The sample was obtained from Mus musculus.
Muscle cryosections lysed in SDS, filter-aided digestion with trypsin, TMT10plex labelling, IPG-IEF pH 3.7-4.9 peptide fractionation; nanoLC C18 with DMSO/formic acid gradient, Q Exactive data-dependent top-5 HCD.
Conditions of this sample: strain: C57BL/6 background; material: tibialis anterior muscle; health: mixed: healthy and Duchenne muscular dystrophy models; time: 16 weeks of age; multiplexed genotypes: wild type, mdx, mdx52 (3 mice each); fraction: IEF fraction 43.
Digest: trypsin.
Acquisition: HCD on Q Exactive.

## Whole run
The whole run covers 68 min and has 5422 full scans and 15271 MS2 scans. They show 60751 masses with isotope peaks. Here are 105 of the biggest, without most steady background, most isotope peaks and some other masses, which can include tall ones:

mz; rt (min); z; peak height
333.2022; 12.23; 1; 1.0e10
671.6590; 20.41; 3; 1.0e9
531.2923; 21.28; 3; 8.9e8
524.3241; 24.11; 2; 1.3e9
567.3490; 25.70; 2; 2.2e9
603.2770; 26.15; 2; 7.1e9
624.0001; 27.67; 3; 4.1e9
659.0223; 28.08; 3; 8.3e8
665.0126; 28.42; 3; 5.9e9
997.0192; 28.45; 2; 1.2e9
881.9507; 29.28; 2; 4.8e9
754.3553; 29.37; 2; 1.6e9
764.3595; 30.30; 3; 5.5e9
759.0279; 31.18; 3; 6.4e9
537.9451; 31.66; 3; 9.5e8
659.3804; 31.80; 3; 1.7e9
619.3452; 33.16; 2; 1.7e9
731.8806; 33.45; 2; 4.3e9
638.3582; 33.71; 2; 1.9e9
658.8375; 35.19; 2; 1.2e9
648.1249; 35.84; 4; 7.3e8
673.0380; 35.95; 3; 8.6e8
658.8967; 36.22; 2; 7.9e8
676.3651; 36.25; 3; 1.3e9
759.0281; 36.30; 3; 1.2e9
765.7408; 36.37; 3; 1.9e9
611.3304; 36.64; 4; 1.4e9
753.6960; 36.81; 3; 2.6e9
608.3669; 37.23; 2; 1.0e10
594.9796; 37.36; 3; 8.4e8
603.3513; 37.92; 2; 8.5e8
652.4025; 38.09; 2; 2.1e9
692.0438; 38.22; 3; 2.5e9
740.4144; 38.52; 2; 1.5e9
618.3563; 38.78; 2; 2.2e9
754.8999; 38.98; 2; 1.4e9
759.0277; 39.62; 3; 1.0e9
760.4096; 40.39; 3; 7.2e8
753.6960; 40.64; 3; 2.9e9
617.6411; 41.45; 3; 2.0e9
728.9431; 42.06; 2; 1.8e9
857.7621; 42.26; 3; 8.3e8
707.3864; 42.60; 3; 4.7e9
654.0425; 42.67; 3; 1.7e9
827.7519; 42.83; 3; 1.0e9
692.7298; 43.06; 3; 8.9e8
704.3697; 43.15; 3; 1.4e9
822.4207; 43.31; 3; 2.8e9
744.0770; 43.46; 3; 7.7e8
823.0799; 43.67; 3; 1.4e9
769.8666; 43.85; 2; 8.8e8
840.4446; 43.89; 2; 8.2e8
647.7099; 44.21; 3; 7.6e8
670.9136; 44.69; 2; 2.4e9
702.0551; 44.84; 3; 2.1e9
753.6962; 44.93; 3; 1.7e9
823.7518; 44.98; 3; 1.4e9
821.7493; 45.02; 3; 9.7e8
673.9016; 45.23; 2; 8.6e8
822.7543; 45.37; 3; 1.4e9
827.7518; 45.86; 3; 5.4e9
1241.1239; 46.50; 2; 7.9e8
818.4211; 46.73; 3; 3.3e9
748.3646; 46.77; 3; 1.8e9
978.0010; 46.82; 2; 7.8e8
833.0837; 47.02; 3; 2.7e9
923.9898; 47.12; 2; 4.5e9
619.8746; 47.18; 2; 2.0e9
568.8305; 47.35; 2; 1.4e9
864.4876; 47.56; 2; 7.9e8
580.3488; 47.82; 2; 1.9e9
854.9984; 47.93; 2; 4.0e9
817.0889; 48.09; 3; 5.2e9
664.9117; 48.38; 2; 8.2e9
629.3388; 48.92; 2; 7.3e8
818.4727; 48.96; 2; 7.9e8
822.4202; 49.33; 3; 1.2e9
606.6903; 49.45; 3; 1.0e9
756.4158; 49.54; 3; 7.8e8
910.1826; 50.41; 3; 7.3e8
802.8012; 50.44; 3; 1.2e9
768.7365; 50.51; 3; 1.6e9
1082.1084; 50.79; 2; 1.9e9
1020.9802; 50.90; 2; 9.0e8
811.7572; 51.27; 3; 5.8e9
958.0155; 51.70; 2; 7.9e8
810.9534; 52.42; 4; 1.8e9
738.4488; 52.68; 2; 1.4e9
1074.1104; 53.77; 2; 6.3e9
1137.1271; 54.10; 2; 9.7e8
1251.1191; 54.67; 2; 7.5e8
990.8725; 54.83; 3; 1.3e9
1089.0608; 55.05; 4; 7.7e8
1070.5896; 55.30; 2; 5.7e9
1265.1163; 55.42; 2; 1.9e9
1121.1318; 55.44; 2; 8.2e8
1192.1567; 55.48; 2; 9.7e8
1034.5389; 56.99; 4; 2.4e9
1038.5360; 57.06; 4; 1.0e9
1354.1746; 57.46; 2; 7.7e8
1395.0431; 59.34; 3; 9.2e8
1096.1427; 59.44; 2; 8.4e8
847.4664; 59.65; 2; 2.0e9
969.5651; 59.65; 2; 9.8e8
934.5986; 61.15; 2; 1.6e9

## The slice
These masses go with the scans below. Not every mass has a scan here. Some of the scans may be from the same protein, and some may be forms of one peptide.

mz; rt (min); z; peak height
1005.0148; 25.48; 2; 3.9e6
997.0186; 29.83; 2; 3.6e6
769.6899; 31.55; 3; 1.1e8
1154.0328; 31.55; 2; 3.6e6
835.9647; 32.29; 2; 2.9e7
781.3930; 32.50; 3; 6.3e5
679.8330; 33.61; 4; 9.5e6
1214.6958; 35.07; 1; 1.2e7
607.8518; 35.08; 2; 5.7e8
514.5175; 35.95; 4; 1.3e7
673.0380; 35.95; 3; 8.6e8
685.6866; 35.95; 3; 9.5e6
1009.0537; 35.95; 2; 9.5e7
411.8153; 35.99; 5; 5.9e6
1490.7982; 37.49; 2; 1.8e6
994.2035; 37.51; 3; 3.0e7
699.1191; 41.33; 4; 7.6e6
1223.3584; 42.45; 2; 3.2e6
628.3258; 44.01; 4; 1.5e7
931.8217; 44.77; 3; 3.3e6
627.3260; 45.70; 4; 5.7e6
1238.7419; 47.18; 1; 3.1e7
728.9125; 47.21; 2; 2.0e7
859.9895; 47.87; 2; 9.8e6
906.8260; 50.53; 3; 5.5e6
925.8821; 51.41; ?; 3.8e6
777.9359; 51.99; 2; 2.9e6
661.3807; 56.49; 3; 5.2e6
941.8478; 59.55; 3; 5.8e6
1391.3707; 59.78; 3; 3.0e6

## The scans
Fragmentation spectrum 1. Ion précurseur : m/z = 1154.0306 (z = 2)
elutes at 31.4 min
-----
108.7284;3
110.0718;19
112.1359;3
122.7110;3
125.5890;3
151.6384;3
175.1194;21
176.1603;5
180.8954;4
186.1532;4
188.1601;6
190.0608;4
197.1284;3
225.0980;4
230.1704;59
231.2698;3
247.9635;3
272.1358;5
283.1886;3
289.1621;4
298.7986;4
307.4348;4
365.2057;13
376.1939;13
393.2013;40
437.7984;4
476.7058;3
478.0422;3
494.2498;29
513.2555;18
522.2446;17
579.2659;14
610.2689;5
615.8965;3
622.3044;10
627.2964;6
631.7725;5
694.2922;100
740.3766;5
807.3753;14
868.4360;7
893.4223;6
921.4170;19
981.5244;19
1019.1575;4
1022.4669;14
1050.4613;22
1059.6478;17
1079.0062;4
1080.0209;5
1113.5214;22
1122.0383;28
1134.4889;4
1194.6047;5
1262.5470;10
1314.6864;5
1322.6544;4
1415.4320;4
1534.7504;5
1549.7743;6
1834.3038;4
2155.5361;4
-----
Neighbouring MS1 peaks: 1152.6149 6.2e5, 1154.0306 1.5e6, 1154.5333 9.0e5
Peaks accounted for: 110.0718 immonium H; 175.1194 y1; 225.0980 internal HS; 230.1704 tag ion; 272.1358 y2-NH3; 289.1621 y2; 365.2057 a1; 376.1939 y3; 393.2013 b1; 494.2498 a2; 513.2555 y4; 522.2446 b2; 579.2659 b3; 610.2689 y5-NH3; 627.2964 y5; 694.2922 b4; 740.3766 y6; 807.3753 b5; 868.4360 y7; 893.4223 y15++; 921.4170 b6; 981.5244 y8; 1022.4669 a7; 1050.4613 b7; 1122.0383 precursor-CH4SO++; 1262.5470 b9-CH4SO; 1322.6544 y11-CH4SO; 1549.7743 y13-CH4SO
Peptide call: [TMT6plex]-M[Dioxidation]EGDLNEM[Oxidation]EIQLNHSNR
Estimated probability: 90%
Source protein: Myosin-1 (Myh1, Q5SX40) (or a close relative)

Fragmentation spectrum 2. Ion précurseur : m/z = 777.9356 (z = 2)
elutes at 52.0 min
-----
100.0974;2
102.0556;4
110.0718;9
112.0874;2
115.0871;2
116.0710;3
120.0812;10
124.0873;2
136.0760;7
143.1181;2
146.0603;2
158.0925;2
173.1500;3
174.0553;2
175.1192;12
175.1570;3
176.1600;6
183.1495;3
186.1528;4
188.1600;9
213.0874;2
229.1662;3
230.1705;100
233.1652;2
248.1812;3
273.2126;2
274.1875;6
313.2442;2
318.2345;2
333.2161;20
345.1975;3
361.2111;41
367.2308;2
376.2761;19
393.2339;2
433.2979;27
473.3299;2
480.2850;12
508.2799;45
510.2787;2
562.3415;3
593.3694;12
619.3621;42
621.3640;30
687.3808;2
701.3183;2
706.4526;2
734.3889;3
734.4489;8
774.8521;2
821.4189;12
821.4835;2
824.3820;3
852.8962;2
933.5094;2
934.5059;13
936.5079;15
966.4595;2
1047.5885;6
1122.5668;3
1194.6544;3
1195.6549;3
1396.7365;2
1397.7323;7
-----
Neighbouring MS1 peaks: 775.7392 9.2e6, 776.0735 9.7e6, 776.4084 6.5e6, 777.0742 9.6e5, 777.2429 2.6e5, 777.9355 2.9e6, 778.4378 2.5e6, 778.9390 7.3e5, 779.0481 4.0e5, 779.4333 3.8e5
Peaks accounted for: 102.0556 immonium E; 120.0812 immonium F; 230.1705 tag ion; 333.2161 a1; 361.2111 b1; 376.2761 y1; 433.2979 y2; 480.2850 a2; 508.2799 b2; 562.3415 y3; 593.3694 a3; 619.3621 y4; 621.3640 b3; 706.4526 a4; 734.3889 y5; 734.4489 b4; 821.4189 y6; 821.4835 b5; 934.5059 y7; 936.5079 b6; 1047.5885 y8; 1122.5668 b8; 1194.6544 y9; 1195.6549 y9 M+1
Peptide call: [TMT6plex]-MFILSDGEGK[TMT6plex]
Estimated probability: 99%
Source protein: Replication protein A 14 kDa subunit (Rpa3, Q9CQ71)

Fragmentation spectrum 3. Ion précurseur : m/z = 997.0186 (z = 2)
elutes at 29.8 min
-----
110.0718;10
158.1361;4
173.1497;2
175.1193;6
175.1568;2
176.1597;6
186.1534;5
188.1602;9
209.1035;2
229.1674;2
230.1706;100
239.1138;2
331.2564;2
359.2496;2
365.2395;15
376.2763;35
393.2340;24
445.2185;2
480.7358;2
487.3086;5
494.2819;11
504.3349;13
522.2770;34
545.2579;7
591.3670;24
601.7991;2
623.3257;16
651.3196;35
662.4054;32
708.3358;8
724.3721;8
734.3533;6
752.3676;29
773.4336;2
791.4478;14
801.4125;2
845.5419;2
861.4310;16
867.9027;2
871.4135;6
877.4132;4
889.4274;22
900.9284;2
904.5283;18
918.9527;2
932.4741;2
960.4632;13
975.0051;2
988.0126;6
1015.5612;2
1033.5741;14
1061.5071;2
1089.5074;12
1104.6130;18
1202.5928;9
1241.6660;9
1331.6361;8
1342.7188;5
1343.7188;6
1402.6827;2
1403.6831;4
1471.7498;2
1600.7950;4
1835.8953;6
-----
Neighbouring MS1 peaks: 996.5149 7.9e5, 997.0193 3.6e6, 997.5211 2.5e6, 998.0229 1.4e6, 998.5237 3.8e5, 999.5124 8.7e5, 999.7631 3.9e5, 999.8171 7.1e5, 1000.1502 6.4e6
Peaks accounted for: 110.0718 immonium H; 209.1035 internal HA; 230.1706 tag ion; 239.1138 internal TH; 359.2496 y1-NH3; 365.2395 a1; 376.2763 y1; 393.2340 b1; 480.7358 b6++; 487.3086 y2-NH3; 494.2819 a2; 504.3349 y2; 522.2770 b2; 545.2579 b7++; 591.3670 y3; 601.7991 b8++; 623.3257 a3; 651.3196 b3; 662.4054 y4; 724.3721 a4; 734.3533 b4-H2O; 752.3676 b4; 773.4336 y5-H2O; 791.4478 y5; 861.4310 a5; 871.4135 b5-H2O; 889.4274 b5; 904.5283 y6; 932.4741 a6; 960.4632 b6; 988.0126 precursor-H2O++; 1015.5612 y7-H2O; 1033.5741 y7; 1061.5071 a7; 1089.5074 b7; 1104.6130 y8; 1202.5928 b8; 1241.6660 y9; 1331.6361 b9; 1342.7188 y10; 1343.7188 y10 M+1; 1402.6827 b10; 1471.7498 y11; 1600.7950 y12
Peptide call: [TMT6plex]-YEETHAELEASQK[TMT6plex]
Estimated probability: 99%
Source protein: Myosin-1 (Myh1, Q5SX40) (or a close relative)

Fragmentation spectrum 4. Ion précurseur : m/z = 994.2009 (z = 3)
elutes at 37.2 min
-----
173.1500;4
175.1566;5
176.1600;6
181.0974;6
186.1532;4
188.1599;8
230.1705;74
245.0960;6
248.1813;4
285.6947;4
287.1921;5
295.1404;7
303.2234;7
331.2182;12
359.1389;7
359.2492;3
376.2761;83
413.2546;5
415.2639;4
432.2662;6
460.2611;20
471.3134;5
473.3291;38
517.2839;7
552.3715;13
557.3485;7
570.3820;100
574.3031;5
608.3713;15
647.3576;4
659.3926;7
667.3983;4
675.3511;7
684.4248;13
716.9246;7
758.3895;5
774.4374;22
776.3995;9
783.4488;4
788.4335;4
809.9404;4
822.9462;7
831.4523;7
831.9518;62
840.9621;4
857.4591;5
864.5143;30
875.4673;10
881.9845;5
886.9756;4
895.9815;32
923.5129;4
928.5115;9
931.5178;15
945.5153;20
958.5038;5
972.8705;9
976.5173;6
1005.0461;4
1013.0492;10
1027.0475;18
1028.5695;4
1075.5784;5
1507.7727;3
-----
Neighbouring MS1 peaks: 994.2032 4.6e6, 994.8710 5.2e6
Peaks accounted for: 230.1705 tag ion; 245.0960 internal PM[Oxidation]; 285.6947 y3++; 303.2234 a1; 331.2182 b1; 359.1389 internal PM[Oxidation]N; 359.2492 y1-NH3; 376.2761 y1; 432.2662 a2; 460.2611 b2; 473.3291 y2; 517.2839 b3; 552.3715 y3-H2O; 570.3820 y3; 574.3031 b4; 647.3576 a5; 667.3983 y4-NH3; 675.3511 b5; 684.4248 y4; 716.9246 b10++; 758.3895 b6-H2O; 774.4374 b11++; 776.3995 b6; 822.9462 b12-H2O++; 831.4523 y5; 831.9518 b12++; 857.4591 b7-H2O; 864.5143 y6-CH4SO; 875.4673 b7; 886.9756 b13-H2O++; 895.9815 b13++; 928.5115 y6; 945.5153 b14++; 958.5038 b8-H2O; 972.8705 precursor-CH4SO+++; 976.5173 b8; 1027.0475 b15++; 1075.5784 b9
Peptide call: [TMT6plex]-TEGGTTVTVK[TMT6plex]DDQVYPM[Oxidation]NPPK[TMT6plex]
Estimated probability: 99%
Source protein: Myosin-1 (Myh1, Q5SX40)

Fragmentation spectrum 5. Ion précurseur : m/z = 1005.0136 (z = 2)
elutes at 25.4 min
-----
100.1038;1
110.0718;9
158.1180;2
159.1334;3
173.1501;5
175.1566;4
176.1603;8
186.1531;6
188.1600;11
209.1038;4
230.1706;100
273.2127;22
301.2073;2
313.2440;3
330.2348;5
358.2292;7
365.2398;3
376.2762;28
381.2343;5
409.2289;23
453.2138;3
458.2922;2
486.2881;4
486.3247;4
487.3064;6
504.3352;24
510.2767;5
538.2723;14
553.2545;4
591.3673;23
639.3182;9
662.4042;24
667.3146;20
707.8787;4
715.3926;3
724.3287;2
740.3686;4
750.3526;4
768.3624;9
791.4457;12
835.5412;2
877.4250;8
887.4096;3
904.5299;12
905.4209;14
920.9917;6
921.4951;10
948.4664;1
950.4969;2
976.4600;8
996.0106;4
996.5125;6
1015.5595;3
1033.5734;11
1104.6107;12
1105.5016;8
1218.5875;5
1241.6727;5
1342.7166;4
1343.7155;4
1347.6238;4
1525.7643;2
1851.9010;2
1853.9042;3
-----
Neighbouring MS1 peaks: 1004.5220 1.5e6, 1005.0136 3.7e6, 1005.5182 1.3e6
Peaks accounted for: -
Peptide call: not identified

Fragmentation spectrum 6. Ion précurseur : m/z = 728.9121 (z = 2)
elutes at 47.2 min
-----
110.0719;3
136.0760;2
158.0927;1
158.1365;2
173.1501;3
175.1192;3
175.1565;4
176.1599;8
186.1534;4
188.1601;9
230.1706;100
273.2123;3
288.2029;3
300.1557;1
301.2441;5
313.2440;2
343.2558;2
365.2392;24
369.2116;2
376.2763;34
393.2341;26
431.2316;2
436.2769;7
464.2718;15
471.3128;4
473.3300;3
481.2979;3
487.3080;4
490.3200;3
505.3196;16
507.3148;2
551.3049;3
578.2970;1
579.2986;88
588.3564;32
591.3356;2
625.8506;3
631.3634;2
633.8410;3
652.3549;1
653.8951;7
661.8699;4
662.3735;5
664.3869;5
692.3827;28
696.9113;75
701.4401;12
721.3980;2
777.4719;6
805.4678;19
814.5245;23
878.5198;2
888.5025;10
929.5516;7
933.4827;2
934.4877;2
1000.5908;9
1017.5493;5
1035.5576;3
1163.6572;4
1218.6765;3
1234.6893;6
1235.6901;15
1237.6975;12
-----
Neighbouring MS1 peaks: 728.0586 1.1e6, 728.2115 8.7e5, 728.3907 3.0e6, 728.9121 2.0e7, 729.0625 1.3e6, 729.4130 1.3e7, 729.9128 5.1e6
Peaks accounted for: 136.0760 immonium Y; 230.1706 tag ion; 300.1557 internal ADL; 365.2392 a1; 376.2763 y1; 393.2341 b1; 436.2769 a2; 464.2718 b2; 487.3080 y2-H2O; 505.3196 y2; 551.3049 a3; 579.2986 b3; 588.3564 y3-CH4SO; 652.3549 y3; 664.3869 a4; 692.3827 b4; 696.9113 precursor-CH4SO++; 701.4401 y4-CH4SO; 777.4719 a5; 805.4678 b5; 814.5245 y5-CH4SO; 878.5198 y5; 888.5025 b6-CH4SO; 929.5516 y6-CH4SO; 934.4877 b6-H2O; 1000.5908 y7-CH4SO; 1017.5493 b7-CH4SO
Peptide call: [TMT6plex]-YADLLM[Oxidation]EK[TMT6plex]
Estimated probability: 99%
Source protein: Cell division cycle 5-like protein (Cdc5l, Q6A068)

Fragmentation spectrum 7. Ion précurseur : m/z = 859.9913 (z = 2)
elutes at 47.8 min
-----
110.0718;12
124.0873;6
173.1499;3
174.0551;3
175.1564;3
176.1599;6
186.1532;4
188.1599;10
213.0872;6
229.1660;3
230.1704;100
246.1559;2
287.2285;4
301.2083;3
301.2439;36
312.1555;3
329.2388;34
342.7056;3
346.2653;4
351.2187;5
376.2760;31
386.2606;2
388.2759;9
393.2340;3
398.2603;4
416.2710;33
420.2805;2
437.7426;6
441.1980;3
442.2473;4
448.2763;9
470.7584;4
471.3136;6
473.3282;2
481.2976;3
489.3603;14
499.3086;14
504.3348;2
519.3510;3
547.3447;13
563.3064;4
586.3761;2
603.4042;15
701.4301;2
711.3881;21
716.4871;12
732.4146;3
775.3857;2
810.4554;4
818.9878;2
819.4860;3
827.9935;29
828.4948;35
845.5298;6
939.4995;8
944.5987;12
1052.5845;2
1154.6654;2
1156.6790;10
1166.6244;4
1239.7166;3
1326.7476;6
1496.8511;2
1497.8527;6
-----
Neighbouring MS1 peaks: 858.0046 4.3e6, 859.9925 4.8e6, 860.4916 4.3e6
Peaks accounted for: 213.0872 internal PD; 230.1704 tag ion; 301.2439 a1; 312.1555 internal PDV; 329.2388 b1; 376.2760 y1; 388.2759 a2; 398.2603 b2-H2O; 416.2710 b2; 441.1980 internal PDVE; 489.3603 y2; 499.3086 b3-CH4SO; 563.3064 b3; 586.3761 y3-NH3; 603.4042 y3; 711.3881 b5-CH4SO; 716.4871 y4; 775.3857 b5; 810.4554 b6-CH4SO; 827.9935 precursor-CH4SO++; 828.4948 precursor-CH4SO++ M+1; 845.5298 y5; 939.4995 b7-CH4SO; 944.5987 y6; 1052.5845 b8-CH4SO; 1156.6790 y8; 1166.6244 b9-CH4SO; 1239.7166 y9-CH4SO; 1326.7476 y10-CH4SO
Peptide call: [TMT6plex]-VSM[Oxidation]PDVELNLK[TMT6plex]
Estimated probability: 99%
Source protein: AHNAK nucleoprotein (Ahnak, E9Q616)

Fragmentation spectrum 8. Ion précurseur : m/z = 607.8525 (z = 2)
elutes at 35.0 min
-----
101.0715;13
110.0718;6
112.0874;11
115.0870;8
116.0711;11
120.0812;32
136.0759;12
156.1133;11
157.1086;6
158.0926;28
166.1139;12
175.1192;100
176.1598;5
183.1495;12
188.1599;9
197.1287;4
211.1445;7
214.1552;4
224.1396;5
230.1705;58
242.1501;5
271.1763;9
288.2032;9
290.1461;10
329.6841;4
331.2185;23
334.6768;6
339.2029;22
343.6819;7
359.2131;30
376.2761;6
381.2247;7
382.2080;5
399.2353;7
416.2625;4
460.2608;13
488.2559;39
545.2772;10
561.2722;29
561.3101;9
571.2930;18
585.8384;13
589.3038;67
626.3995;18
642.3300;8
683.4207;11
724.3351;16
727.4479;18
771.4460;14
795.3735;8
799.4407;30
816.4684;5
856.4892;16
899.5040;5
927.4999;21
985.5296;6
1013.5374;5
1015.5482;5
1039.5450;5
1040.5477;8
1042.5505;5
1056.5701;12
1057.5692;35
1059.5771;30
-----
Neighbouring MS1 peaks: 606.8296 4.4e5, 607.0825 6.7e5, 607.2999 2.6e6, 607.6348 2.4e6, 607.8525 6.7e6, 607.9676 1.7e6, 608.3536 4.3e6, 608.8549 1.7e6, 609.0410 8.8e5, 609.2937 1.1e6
Peaks accounted for: 101.0715 immonium Q; 112.0874 immonium R-NH3; 157.1086 y1-H2O; 158.0926 y1-NH3; 175.1192 y1; 183.1495 internal PI-CO; 211.1445 internal PI; 214.1552 internal IQ-CO; 230.1705 tag ion; 242.1501 internal IQ; 271.1763 y2-NH3; 288.2032 y2; 331.2185 a1; 339.2029 internal PIQ; 359.2131 b1; 399.2353 y3-NH3; 416.2625 y3; 460.2608 a2; 488.2559 b2; 561.3101 a3; 571.2930 b3-H2O; 589.3038 b3; 626.3995 y5; 727.4479 y6; 771.4460 a5; 799.4407 b5; 856.4892 y7; 899.5040 a6; 927.4999 b6
Peptide call: [TMT6plex]-EETPIQLR
Estimated probability: 99%
Source protein: Telethonin (Tcap, O70548)

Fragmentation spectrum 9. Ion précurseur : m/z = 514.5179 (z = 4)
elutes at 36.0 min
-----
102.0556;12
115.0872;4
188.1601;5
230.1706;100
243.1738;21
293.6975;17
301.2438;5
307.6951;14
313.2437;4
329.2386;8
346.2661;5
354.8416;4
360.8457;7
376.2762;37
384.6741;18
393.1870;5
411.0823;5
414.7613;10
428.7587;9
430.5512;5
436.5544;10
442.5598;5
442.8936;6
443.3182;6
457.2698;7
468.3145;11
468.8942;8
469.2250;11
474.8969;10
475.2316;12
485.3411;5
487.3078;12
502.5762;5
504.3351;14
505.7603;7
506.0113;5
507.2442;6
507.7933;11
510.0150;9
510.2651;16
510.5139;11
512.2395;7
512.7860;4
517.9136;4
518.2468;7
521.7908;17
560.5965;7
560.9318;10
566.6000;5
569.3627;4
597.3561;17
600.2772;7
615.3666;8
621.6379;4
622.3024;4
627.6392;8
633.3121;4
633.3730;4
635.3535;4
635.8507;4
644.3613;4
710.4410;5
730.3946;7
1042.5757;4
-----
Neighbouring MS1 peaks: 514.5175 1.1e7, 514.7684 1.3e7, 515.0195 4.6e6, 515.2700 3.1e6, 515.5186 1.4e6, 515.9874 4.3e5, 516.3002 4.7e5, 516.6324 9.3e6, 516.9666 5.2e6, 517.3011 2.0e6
Peaks accounted for: 102.0556 immonium E; 230.1706 tag ion; 243.1738 b2++; 301.2438 a1; 307.6951 b3++; 329.2386 b1; 376.2762 y1; 384.6741 y4-NH3++; 393.1870 y4++; 411.0823 internal ENE[Cation:Ca]; 428.7587 b5++; 457.2698 b6++; 468.3145 b2-NH3; 485.3411 b2; 487.3078 y2-NH3; 504.3351 y2; 507.2442 y6++; 510.0150 precursor-H2O++++; 510.2651 precursor-NH3++++; 510.5139 precursor-NH3++++ M+1; 512.7860 b7-H2O++; 521.7908 b7++; 597.3561 b3-NH3; 600.2772 y8++; 635.8507 b9++; 710.4410 b4-NH3; 1042.5757 b7
Peptide call: [TMT6plex]-VRELEGEVENEQK[TMT6plex] with a calcium ion in place of two protons (+37.947 Da); the site is not settled
Estimated probability: 90%
Source protein: Myosin-1 (Myh1, Q5SX40) (or a close relative)

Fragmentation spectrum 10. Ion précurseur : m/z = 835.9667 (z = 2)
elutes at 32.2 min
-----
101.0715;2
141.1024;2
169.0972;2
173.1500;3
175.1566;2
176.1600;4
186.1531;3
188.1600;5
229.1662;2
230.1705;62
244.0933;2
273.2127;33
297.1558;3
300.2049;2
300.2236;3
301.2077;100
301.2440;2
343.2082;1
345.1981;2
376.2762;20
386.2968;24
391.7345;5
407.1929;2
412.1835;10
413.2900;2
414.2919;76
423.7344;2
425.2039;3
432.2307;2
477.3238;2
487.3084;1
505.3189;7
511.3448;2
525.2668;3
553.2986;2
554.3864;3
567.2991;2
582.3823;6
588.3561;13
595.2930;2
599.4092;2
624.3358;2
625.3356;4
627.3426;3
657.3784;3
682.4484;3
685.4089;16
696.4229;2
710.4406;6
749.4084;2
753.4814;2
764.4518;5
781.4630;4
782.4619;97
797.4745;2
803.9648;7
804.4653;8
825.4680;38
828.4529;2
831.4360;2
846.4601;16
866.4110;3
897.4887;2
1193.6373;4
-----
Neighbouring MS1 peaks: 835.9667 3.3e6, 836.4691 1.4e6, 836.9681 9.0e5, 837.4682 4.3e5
Peaks accounted for: 101.0715 immonium Q; 141.1024 internal PA-CO; 169.0972 internal PA; 230.1705 tag ion; 244.0933 internal QD; 273.2127 a1; 297.1558 internal PAQ; 301.2077 b1; 376.2762 y1; 386.2968 a2; 391.7345 y5-CH4SO++; 412.1835 internal PAQD; 414.2919 b2; 423.7344 y5++; 487.3084 y2-H2O; 505.3189 y2; 511.3448 b3; 554.3864 a4; 582.3823 b4; 588.3561 y3-CH4SO; 682.4484 a5; 685.4089 y4-CH4SO; 710.4406 b5; 749.4084 y4; 782.4619 y5-CH4SO; 797.4745 a6; 803.9648 precursor-CH4SO++; 804.4653 precursor-CH4SO++ M+1; 825.4680 b6; 828.4529 y5-H2O; 846.4601 y5; 897.4887 y6-CH4SO; 1193.6373 y9-CH4SO
Peptide call: [TMT6plex]-ALPAQDPPM[Oxidation]EK[TMT6plex]
Estimated probability: 99%
Source protein: Heat shock protein beta-7 (Hspb7, P35385)

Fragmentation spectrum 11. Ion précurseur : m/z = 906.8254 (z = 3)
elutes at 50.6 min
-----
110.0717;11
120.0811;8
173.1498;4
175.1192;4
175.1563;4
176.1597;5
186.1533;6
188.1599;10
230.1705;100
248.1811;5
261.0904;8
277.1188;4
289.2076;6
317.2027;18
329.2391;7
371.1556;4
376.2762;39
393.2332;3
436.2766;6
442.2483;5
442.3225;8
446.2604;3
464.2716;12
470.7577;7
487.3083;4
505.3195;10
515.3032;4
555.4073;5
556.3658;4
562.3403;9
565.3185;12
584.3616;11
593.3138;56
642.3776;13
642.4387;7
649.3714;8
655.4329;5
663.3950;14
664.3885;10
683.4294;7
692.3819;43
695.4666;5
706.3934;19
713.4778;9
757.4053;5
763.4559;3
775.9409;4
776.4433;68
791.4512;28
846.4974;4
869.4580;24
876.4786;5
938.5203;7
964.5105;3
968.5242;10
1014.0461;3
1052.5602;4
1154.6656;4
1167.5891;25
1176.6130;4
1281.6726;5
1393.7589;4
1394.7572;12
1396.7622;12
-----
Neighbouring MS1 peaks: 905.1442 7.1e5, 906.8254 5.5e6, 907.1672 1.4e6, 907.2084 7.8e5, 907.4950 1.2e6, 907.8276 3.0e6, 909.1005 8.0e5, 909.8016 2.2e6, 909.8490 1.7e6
Peaks accounted for: 120.0811 immonium F; 230.1705 tag ion; 277.1188 internal FE; 289.2076 a1; 317.2027 b1; 376.2762 y1; 436.2766 a2; 446.2604 b2-H2O; 464.2716 b2; 487.3083 y2-H2O; 505.3195 y2; 562.3403 y3; 565.3185 a3; 584.3616 internal PEK[TMT6plex]; 593.3138 b3; 649.3714 y4; 663.3950 y8++; 664.3885 a4; 683.4294 internal PEK[TMT6plex]V; 692.3819 b4; 706.3934 y5; 763.4559 a5; 776.4433 y10++; 791.4512 b5; 846.4974 internal PEK[TMT6plex]VY; 869.4580 y6; 938.5203 b6; 964.5105 y13++; 968.5242 y7; 1014.0461 y14++; 1052.5602 b7; 1167.5891 b8
Peptide call: [TMT6plex]-SFEVVFNDPEK[TMT6plex]VYGSGEK[TMT6plex]
Estimated probability: 99%
Source protein: Thioredoxin-interacting protein (Txnip, Q8BG60)

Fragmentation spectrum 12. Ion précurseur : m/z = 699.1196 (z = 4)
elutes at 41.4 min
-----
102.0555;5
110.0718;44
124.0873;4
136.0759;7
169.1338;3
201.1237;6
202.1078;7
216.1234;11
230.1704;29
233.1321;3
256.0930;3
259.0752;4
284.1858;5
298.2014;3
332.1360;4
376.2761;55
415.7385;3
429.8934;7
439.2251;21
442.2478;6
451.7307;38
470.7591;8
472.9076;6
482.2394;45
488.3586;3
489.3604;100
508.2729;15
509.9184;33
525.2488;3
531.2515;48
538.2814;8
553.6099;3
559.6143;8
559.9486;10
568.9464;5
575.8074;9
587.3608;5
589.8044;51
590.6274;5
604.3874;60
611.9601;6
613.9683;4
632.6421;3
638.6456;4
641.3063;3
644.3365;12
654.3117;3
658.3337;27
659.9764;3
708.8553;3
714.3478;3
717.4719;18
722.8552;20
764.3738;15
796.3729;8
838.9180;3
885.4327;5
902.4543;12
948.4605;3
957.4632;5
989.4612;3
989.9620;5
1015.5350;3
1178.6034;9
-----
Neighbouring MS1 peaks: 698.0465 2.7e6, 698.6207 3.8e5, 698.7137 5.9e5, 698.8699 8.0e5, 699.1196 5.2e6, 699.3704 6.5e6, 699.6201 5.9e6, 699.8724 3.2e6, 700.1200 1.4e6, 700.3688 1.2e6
Peaks accounted for: 102.0555 immonium E; 110.0718 immonium H; 136.0759 immonium Y; 230.1704 tag ion; 376.2761 y1; 439.2251 b9+++; 451.7307 b6++; 482.2394 b10+++; 489.3604 y2; 508.2729 b7++; 531.2515 b11+++; 568.9464 b12+++; 587.3608 y3-NH3; 589.8044 b8++; 604.3874 y3; 611.9601 b13+++; 658.3337 b9++; 659.9764 b15+++; 714.3478 b10-NH3++; 717.4719 y4; 722.8552 b10++; 796.3729 b11++; 885.4327 b6-NH3; 902.4543 b6; 989.4612 b15++; 989.9620 b15++ M+1; 1015.5350 b7; 1178.6034 b8
Peptide call: [TMT6plex]-TREGNDLYHEM[Oxidation]IESGVIN[Deamidated]LK[TMT6plex]
Estimated probability: 99%
Source protein: ATP synthase F(1) complex catalytic subunit beta, mitochondrial (Atp5f1b, P56480)

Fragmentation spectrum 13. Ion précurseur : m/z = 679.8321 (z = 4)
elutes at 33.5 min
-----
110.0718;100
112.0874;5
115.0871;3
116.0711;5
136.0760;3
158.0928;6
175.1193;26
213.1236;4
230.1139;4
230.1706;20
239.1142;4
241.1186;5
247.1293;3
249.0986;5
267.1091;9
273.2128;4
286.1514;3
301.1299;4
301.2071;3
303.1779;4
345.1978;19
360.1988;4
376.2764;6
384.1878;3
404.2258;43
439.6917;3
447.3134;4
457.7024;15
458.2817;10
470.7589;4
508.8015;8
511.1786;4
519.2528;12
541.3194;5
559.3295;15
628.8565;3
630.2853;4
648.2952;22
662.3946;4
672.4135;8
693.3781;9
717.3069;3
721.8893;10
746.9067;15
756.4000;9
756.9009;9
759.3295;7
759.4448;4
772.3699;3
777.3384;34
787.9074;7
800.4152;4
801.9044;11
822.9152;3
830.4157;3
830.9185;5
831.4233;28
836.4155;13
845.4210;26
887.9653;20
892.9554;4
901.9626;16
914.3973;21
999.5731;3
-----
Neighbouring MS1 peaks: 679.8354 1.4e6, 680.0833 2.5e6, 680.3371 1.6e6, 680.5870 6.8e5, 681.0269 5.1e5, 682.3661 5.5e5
Peaks accounted for: 110.0718 immonium H; 112.0874 immonium R-NH3; 158.0928 y1-NH3; 175.1193 y1; 213.1236 internal PE[Methyl]-CO; 230.1139 internal TQ; 230.1706 tag ion; 239.1142 internal HE-CO; 241.1186 internal PE[Methyl]; 249.0986 internal HE-H2O; 267.1091 internal HE; 286.1514 y2-NH3; 303.1779 y2; 345.1978 b1; 404.2258 y3; 457.7024 y7++; 458.2817 b2; 508.8015 b7++; 511.1786 internal HEED; 519.2528 y4; 541.3194 b3-H2O; 559.3295 b3; 628.8565 b9++; 630.2853 y5-H2O; 648.2952 y5; 672.4135 b4; 693.3781 b10++; 721.8893 b11++; 759.3295 y6-H2O; 759.4448 b5; 777.3384 y6; 801.9044 b12++; 836.4155 b13-H2O++; 845.4210 b13++; 892.9554 b14-H2O++; 901.9626 b14++; 914.3973 y7; 999.5731 b7-NH3
Peptide call: [TMT6plex]-DLTLSTRPE[Methyl]EGC[Carbamidomethyl]SLHEEDTQR
Estimated probability: 75%
Alternative assignments: [TMT6plex]-DLTLSTRPEE[Methyl]GC[Carbamidomethyl]SLHEEDTQR - 10%
Source protein: Telethonin (Tcap, O70548)

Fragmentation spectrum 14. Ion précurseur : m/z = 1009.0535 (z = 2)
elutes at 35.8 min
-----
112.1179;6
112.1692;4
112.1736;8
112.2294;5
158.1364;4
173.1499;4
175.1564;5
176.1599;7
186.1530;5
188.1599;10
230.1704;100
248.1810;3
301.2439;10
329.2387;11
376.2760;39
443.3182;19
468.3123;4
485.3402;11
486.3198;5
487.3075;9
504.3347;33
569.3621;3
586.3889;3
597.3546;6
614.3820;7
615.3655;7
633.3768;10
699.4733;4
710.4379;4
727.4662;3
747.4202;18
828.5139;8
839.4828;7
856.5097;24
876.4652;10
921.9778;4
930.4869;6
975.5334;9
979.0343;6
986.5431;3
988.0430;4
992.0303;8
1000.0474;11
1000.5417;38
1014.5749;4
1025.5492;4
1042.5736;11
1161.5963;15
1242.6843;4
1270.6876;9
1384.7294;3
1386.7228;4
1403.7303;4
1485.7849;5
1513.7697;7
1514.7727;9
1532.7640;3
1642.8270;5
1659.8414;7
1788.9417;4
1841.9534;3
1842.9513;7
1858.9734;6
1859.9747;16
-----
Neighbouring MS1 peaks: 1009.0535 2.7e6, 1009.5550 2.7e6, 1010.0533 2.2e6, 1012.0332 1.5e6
Against scan 9, the neutral mass is about 37.95 Da lighter. Shared peaks include that scan's b1, b2, b7, y1 and y2.
Peaks accounted for: 230.1704 tag ion; 301.2439 a1; 329.2387 b1; 376.2760 y1; 468.3123 b2-NH3; 485.3402 b2; 487.3075 y2-NH3; 504.3347 y2; 586.3889 a3; 597.3546 b3-NH3; 614.3820 b3; 615.3655 y3-H2O; 633.3768 y3; 699.4733 a4; 710.4379 b4-NH3; 727.4662 b4; 747.4202 y4; 828.5139 a5; 839.4828 b5-NH3; 856.5097 b5; 876.4652 y5; 975.5334 y6; 1000.0474 precursor-H2O++; 1000.5417 precursor-NH3++; 1014.5749 a7; 1025.5492 b7-NH3; 1042.5736 b7; 1161.5963 y8; 1242.6843 a9; 1270.6876 b9; 1384.7294 b10; 1403.7303 y10; 1485.7849 a11; 1513.7697 b11; 1514.7727 b11 M+1; 1532.7640 y11
Peptide call: [TMT6plex]-VRELEGEVENEQK[TMT6plex]
Estimated probability: 99%
Source protein: Myosin-1 (Myh1, Q5SX40) (or a close relative)

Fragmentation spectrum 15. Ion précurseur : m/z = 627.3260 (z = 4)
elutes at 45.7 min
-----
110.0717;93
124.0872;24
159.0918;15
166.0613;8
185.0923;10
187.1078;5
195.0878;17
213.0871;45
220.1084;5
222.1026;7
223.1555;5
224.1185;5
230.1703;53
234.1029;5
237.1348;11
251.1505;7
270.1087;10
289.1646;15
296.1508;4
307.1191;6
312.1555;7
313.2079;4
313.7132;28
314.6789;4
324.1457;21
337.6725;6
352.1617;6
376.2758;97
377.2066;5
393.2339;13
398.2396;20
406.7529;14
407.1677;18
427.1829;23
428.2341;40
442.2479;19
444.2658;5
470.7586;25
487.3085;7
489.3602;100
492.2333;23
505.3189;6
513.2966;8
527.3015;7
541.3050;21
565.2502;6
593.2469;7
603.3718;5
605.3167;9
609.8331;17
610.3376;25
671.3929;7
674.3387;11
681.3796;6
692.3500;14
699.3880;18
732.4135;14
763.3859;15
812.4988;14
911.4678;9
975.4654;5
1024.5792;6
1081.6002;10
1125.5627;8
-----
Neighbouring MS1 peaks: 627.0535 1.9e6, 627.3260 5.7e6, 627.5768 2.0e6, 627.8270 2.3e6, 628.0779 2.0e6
Peaks accounted for: 110.0717 immonium H; 159.0918 immonium W; 185.0923 internal PD-CO; 195.0878 internal HG; 213.0871 internal PD; 223.1555 internal HL-CO; 230.1703 tag ion; 237.1348 internal VH; 251.1505 internal HL; 270.1087 internal GPD; 296.1508 internal WH-CO; 312.1555 internal PDV; 313.7132 y3++; 324.1457 internal WH; 352.1617 internal DVH; 376.2758 y1; 377.2066 b1; 398.2396 y4-NH3++; 406.7529 y4++; 407.1677 internal HGPD; 427.1829 internal PDVD; 428.2341 b2-CH4SO; 489.3602 y2; 492.2333 b2; 541.3050 y7++; 605.3167 b3; 609.8331 y8++; 674.3387 b4-H2O; 692.3500 b4; 699.3880 b5-CH4SO; 763.3859 b5; 812.4988 y4; 911.4678 b7-CH4SO; 975.4654 b7; 1024.5792 y6; 1081.6002 y7; 1125.5627 b9-CH4SO
Peptide call: [TMT6plex]-M[Oxidation]DISAPDVDVHGPDWHLK[TMT6plex]
Estimated probability: 99%
Source protein: AHNAK nucleoprotein (Ahnak, E9Q616)

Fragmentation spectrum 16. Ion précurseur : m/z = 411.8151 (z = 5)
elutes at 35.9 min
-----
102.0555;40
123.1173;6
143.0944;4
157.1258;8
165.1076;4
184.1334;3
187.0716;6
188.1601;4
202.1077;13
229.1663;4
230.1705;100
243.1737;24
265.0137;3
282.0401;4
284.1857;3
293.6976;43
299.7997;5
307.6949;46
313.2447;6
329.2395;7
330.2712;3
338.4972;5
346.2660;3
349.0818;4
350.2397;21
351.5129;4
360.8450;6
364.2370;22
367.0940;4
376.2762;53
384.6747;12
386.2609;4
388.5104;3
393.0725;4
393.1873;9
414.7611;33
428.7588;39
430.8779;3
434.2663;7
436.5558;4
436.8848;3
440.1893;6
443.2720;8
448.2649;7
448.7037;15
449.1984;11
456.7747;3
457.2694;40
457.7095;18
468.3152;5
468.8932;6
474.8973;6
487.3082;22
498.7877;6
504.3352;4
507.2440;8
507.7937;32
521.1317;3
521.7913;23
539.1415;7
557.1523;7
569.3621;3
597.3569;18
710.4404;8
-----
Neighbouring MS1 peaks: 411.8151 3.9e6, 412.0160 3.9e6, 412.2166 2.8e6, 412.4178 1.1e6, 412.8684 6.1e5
Same neutral mass as scan 9, in a different charge state and at about the same time. Recurring here: scan 9's b3++, b5++, b6++, b7++, y1, y2, y4++ and y6++.
Peaks accounted for: 102.0555 immonium E; 187.0716 internal EG; 230.1705 tag ion; 243.1737 b2++; 282.0401 internal NE[Cation:Ca]; 307.6949 b3++; 329.2395 b1; 364.2370 b4++; 376.2762 y1; 384.6747 y4-NH3++; 393.1873 y4++; 428.7588 b5++; 448.2649 b6-H2O++; 448.7037 y5-H2O++; 449.1984 y5-NH3++; 457.2694 b6++; 457.7095 y5++; 468.3152 b2-NH3; 487.3082 y2-NH3; 504.3352 y2; 507.2440 y6++; 521.7913 b7++; 539.1415 internal ENE[Cation:Ca]Q; 597.3569 b3-NH3; 710.4404 b4-NH3
Peptide call: [TMT6plex]-VRELEGEVENEQK[TMT6plex] + a calcium ion in place of two protons (+37.947 Da) (site open)
Estimated probability: 90%
Source protein: Myosin-1 (Myh1, Q5SX40) (or a close relative)

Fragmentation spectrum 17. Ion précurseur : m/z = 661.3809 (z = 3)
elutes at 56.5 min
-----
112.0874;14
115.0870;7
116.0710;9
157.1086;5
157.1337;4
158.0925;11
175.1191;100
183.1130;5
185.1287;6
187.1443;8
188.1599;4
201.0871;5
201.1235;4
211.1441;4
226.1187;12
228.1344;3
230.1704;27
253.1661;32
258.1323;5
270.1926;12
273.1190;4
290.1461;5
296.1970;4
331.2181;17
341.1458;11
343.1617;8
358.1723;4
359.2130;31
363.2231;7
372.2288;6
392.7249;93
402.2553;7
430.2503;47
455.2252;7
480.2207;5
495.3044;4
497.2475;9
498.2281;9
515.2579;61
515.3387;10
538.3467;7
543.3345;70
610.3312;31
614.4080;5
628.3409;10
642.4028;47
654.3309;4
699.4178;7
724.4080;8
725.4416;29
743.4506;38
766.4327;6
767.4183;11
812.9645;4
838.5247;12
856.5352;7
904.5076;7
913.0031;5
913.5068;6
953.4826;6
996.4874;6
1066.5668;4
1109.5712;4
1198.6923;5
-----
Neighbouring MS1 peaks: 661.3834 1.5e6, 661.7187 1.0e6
Peaks accounted for: 112.0874 immonium R-NH3; 157.1086 y1-H2O; 157.1337 internal AL-CO; 158.0925 y1-NH3; 175.1191 y1; 183.1130 internal VT-H2O; 185.1287 internal AL; 201.1235 internal VT; 226.1187 internal PQ; 228.1344 internal LN; 230.1704 tag ion; 258.1323 y4++; 270.1926 internal LR; 273.1190 y2-NH3; 290.1461 y2; 331.2181 a1; 341.1458 internal PQD; 343.1617 internal LND; 359.2130 b1; 392.7249 y6++; 402.2553 a2; 430.2503 b2; 495.3044 internal LRPQ; 497.2475 y4-H2O; 498.2281 y4-NH3; 515.2579 y4; 515.3387 a3; 543.3345 b3; 614.4080 a4; 642.4028 b4; 654.3309 y5-NH3; 725.4416 b5-H2O; 743.4506 b5; 766.4327 y6-H2O; 767.4183 y6-NH3; 838.5247 b6-H2O; 856.5352 b6; 904.5076 b14++; 996.4874 y8-NH3; 1109.5712 y9-NH3; 1198.6923 b9
Peptide call: [TMT6plex]-EALVTILNDLRPQDR
Estimated probability: 99%
Source protein: Inter-alpha-trypsin inhibitor heavy chain H5 (Itih5, Q8BJD1)

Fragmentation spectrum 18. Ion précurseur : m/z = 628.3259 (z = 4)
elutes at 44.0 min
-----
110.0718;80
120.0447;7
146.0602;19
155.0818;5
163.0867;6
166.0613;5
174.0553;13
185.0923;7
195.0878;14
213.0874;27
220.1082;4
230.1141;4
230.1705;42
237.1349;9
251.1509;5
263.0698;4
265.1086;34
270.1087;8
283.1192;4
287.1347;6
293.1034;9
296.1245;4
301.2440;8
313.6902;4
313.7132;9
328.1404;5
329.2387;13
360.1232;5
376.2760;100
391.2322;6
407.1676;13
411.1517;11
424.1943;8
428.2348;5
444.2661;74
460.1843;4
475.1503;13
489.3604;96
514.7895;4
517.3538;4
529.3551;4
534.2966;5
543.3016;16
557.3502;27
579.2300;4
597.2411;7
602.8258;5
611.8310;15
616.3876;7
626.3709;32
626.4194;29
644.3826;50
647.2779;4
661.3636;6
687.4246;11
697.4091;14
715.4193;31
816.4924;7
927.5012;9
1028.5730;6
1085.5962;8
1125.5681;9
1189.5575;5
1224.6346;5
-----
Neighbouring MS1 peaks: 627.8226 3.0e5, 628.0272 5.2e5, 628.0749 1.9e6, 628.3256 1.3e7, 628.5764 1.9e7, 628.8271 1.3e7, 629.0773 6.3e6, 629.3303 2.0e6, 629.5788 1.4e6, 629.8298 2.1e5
Peaks accounted for: 110.0718 immonium H; 155.0818 internal GP; 185.0923 internal PD-CO; 195.0878 internal HG; 213.0874 internal PD; 230.1705 tag ion; 237.1349 internal VH; 251.1509 internal HL; 263.0698 internal DM[Oxidation]; 270.1087 internal GPD; 301.2440 a1; 313.7132 y3++; 328.1404 internal W[Trp->Kynurenin]H; 329.2387 b1; 360.1232 internal PDM[Oxidation]; 376.2760 y1; 407.1676 internal HGPD; 444.2661 b2; 460.1843 internal GPDW[Trp->Kynurenin]; 475.1503 internal PDM[Oxidation]D; 489.3604 y2; 514.7895 y6++; 529.3551 a3; 534.2966 y7-H2O++; 543.3016 y7++; 557.3502 b3; 602.8258 y8-H2O++; 611.8310 y8++; 616.3876 a4; 626.3709 b4-H2O; 626.4194 y3; 644.3826 b4; 661.3636 y9++; 687.4246 a5; 697.4091 b5-H2O; 715.4193 b5; 816.4924 y4; 927.5012 b7; 1028.5730 y6; 1085.5962 y7; 1125.5681 b9-CH4SO; 1189.5575 b9; 1224.6346 b10-CH4SO
Peptide call: [TMT6plex]-VDISAPDM[Oxidation]DVHGPDW[Trp->Kynurenin]HLK[TMT6plex]
Estimated probability: 90%
Source protein: AHNAK nucleoprotein (Ahnak, E9Q616)

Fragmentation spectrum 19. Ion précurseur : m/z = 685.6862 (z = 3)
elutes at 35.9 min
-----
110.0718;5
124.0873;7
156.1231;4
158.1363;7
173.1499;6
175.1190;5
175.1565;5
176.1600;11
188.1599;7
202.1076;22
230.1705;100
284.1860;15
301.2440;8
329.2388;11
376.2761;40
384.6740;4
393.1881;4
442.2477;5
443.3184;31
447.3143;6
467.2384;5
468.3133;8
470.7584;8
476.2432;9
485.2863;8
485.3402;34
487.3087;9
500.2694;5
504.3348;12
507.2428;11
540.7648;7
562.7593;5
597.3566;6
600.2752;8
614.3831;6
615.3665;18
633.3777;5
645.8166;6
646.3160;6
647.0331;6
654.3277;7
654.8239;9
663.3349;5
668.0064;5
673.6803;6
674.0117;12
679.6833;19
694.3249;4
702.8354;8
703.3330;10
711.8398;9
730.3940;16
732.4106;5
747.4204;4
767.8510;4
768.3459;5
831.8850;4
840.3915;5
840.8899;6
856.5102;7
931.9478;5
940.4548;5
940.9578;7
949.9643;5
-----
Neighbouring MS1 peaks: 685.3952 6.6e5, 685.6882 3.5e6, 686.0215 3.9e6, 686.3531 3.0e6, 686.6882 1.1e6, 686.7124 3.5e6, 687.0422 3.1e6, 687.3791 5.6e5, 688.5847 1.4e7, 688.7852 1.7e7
The same neutral mass as scan 16, at another charge and at about the same time. A modification may sit on another residue here, which would move the fragments between the two sites. Recurring here: that scan's b1, y1, y2 and y6++.
Peaks accounted for: 230.1705 tag ion; 301.2440 a1; 329.2388 b1; 376.2761 y1; 468.3133 b2-NH3; 485.3402 b2; 487.3087 y2-NH3; 504.3348 y2; 507.2428 y6++; 562.7593 y7-H2O++; 597.3566 b3-NH3; 600.2752 y8++; 614.3831 b3; 615.3665 y3-H2O; 633.3777 y3; 645.8166 b9-H2O++; 646.3160 b9-H2O++ M+1; 654.8239 b9++; 679.6833 precursor-H2O+++; 702.8354 b10-H2O++; 703.3330 b10-NH3++; 711.8398 b10++; 730.3940 y4-NH3; 747.4204 y4; 767.8510 b11-NH3++; 768.3459 b11-NH3++ M+1; 831.8850 b12-NH3++; 840.3915 b12++; 840.8899 b12++ M+1; 856.5102 b5
Peptide call: [TMT6plex]-VRELEGEVENEQK[TMT6plex] plus a calcium ion in place of two protons (+37.947 Da), site not determined
Estimated probability: 90%
Source protein: Myosin-1 (Myh1, Q5SX40) (or a close relative)

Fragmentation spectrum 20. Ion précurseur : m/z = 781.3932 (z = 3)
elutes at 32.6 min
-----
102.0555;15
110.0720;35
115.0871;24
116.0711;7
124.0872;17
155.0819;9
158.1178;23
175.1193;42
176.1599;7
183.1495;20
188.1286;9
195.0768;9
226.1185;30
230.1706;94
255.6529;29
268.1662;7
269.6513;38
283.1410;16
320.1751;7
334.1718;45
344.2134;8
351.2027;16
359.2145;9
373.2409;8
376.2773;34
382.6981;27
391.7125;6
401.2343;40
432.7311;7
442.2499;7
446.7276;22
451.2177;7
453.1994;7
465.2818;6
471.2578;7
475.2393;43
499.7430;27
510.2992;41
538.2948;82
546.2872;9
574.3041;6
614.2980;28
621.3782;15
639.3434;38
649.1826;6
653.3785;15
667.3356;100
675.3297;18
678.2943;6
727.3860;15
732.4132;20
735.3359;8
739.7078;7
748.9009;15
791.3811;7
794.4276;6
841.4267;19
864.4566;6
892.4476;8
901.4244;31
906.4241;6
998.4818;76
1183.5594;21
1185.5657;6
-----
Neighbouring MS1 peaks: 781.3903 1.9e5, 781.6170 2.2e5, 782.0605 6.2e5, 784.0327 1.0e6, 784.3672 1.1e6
Peaks accounted for: 102.0555 immonium E; 110.0720 immonium H; 155.0819 internal GP; 175.1193 y1; 226.1185 internal PQ; 230.1706 tag ion; 268.1662 internal GPL; 269.6513 b4++; 283.1410 internal PQG; 334.1718 b5++; 344.2134 b2; 373.2409 a3; 382.6981 b6++; 401.2343 b3; 446.7276 b7++; 451.2177 y7++; 453.1994 internal PPEE; 475.2393 b8++; 499.7430 y8++; 510.2992 a4; 538.2948 b4; 546.2872 y4; 639.3434 a5; 667.3356 b5; 675.3297 y5; 864.4566 a7; 892.4476 b7; 901.4244 y7; 998.4818 y8; 1183.5594 y10
Peptide call: [TMT6plex]-GGGHEPQGPLGQPPEEELER
Estimated probability: 99%
Source protein: Thyroid receptor-interacting protein 6 (Trip6, Q9Z1Y4)

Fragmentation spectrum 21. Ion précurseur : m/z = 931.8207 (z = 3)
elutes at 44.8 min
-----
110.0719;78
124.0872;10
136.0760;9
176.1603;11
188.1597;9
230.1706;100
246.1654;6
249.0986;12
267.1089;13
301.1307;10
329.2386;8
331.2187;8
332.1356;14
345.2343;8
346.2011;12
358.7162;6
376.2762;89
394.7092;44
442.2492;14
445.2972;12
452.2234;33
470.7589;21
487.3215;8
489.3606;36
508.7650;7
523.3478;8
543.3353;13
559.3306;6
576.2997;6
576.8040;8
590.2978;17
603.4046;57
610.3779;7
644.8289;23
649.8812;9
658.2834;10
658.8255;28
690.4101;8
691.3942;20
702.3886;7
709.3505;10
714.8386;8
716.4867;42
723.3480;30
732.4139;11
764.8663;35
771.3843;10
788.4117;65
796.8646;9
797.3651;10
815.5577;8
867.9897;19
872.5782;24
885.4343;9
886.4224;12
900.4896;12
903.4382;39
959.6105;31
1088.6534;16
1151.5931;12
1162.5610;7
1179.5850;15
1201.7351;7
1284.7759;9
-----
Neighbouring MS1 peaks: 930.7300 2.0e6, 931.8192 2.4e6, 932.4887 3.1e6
Peaks accounted for: 110.0719 immonium H; 136.0760 immonium Y; 230.1706 tag ion; 249.0986 internal HE-H2O; 267.1089 internal HE; 301.1307 internal YH; 331.2187 b1; 376.2762 y1; 394.7092 b5++; 452.2234 b6++; 487.3215 b2; 489.3606 y2; 508.7650 b7++; 590.2978 b8++; 603.4046 y3; 658.8255 b9++; 714.8386 b10-NH3++; 716.4867 y4; 723.3480 b10++; 771.3843 b5-NH3; 788.4117 b5; 796.8646 b11++; 797.3651 b11++ M+1; 815.5577 y5; 872.5782 y6; 885.4343 b6-H2O; 903.4382 b6; 959.6105 y7; 1088.6534 y8; 1151.5931 a8; 1162.5610 b8-NH3; 1179.5850 b8; 1201.7351 y9; 1284.7759 y10-CH4SO
Peptide call: [TMT6plex]-TREGN[Deamidated]DLYHEM[Oxidation]IESGVINLK[TMT6plex]
Estimated probability: 99%
Source protein: ATP synthase F(1) complex catalytic subunit beta, mitochondrial (Atp5f1b, P56480)

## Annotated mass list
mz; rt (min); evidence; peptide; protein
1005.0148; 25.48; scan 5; unlabelled; -
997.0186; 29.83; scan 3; [TMT6plex]-YEETHAELEASQK[TMT6plex]; Myh1 (or a close relative)
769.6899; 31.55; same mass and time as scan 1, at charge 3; [TMT6plex]-M[Dioxidation]EGDLNEM[Oxidation]EIQLNHSNR; Myh1 (or a close relative)
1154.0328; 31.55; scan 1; [TMT6plex]-M[Dioxidation]EGDLNEM[Oxidation]EIQLNHSNR; Myh1 (or a close relative)
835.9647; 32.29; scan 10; [TMT6plex]-ALPAQDPPM[Oxidation]EK[TMT6plex]; Hspb7
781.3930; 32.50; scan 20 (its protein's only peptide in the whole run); [TMT6plex]-GGGHEPQGPLGQPPEEELER; Trip6 (rests on one peptide)
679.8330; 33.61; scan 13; [TMT6plex]-DLTLSTRPE[Methyl]EGC[Carbamidomethyl]SLHEEDTQR (site uncertain); Tcap
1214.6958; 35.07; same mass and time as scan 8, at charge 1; [TMT6plex]-EETPIQLR; Tcap
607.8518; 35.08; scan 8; [TMT6plex]-EETPIQLR; Tcap
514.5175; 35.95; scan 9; [TMT6plex]-VRELEGEVENEQK[TMT6plex] and a calcium ion in place of two protons (+37.947 Da), position not fixed by the fragments; Myh1 (or a close relative)
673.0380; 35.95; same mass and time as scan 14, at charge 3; [TMT6plex]-VRELEGEVENEQK[TMT6plex]; Myh1 (or a close relative)
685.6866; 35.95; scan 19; [TMT6plex]-VRELEGEVENEQK[TMT6plex], carrying a calcium ion in place of two protons (+37.947 Da) at an undetermined site; Myh1 (or a close relative)
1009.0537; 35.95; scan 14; [TMT6plex]-VRELEGEVENEQK[TMT6plex]; Myh1 (or a close relative)
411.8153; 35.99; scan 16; [TMT6plex]-VRELEGEVENEQK[TMT6plex] with a calcium ion in place of two protons (+37.947 Da); the site is not settled; Myh1 (or a close relative)
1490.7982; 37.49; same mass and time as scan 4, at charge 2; [TMT6plex]-TEGGTTVTVK[TMT6plex]DDQVYPM[Oxidation]NPPK[TMT6plex]; Myh1
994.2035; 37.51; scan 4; [TMT6plex]-TEGGTTVTVK[TMT6plex]DDQVYPM[Oxidation]NPPK[TMT6plex]; Myh1
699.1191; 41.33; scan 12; [TMT6plex]-TREGNDLYHEM[Oxidation]IESGVIN[Deamidated]LK[TMT6plex]; Atp5f1b
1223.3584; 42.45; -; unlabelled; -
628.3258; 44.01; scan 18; [TMT6plex]-VDISAPDM[Oxidation]DVHGPDW[Trp->Kynurenin]HLK[TMT6plex]; Ahnak
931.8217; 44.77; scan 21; [TMT6plex]-TREGN[Deamidated]DLYHEM[Oxidation]IESGVINLK[TMT6plex]; Atp5f1b
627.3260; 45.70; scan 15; [TMT6plex]-M[Oxidation]DISAPDVDVHGPDWHLK[TMT6plex]; Ahnak
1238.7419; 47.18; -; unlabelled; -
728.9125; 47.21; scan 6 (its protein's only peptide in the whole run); [TMT6plex]-YADLLM[Oxidation]EK[TMT6plex]; Cdc5l (rests on one peptide)
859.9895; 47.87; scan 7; [TMT6plex]-VSM[Oxidation]PDVELNLK[TMT6plex]; Ahnak
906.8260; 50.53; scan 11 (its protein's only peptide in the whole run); [TMT6plex]-SFEVVFNDPEK[TMT6plex]VYGSGEK[TMT6plex]; Txnip (rests on one peptide)
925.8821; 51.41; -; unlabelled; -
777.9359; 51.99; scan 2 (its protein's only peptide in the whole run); [TMT6plex]-MFILSDGEGK[TMT6plex]; Rpa3 (rests on one peptide)
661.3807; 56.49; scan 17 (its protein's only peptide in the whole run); [TMT6plex]-EALVTILNDLRPQDR; Itih5 (rests on one peptide)
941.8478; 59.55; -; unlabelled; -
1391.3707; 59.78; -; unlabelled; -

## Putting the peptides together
- Scans 1, 3, 4, 9, 14, 16 and 19: 4 peptides of Myosin-1 (Myh1, Q5SX40). These scans cover residues 64-84, 1467-1479, 1625-1641 and 1826-1838 of its 1942 residues. 3 of the peptides could also come from a close relative.
- Scans 7, 15 and 18: 3 peptides of AHNAK nucleoprotein (Ahnak, E9Q616). These scans cover residues 3143-3153, 3948-3965 and 4076-4093 of its 5656 residues.
- Scans 8 and 13: 2 peptides of Telethonin (Tcap, O70548). These scans cover residues 27-47 and 107-114 of its 167 residues.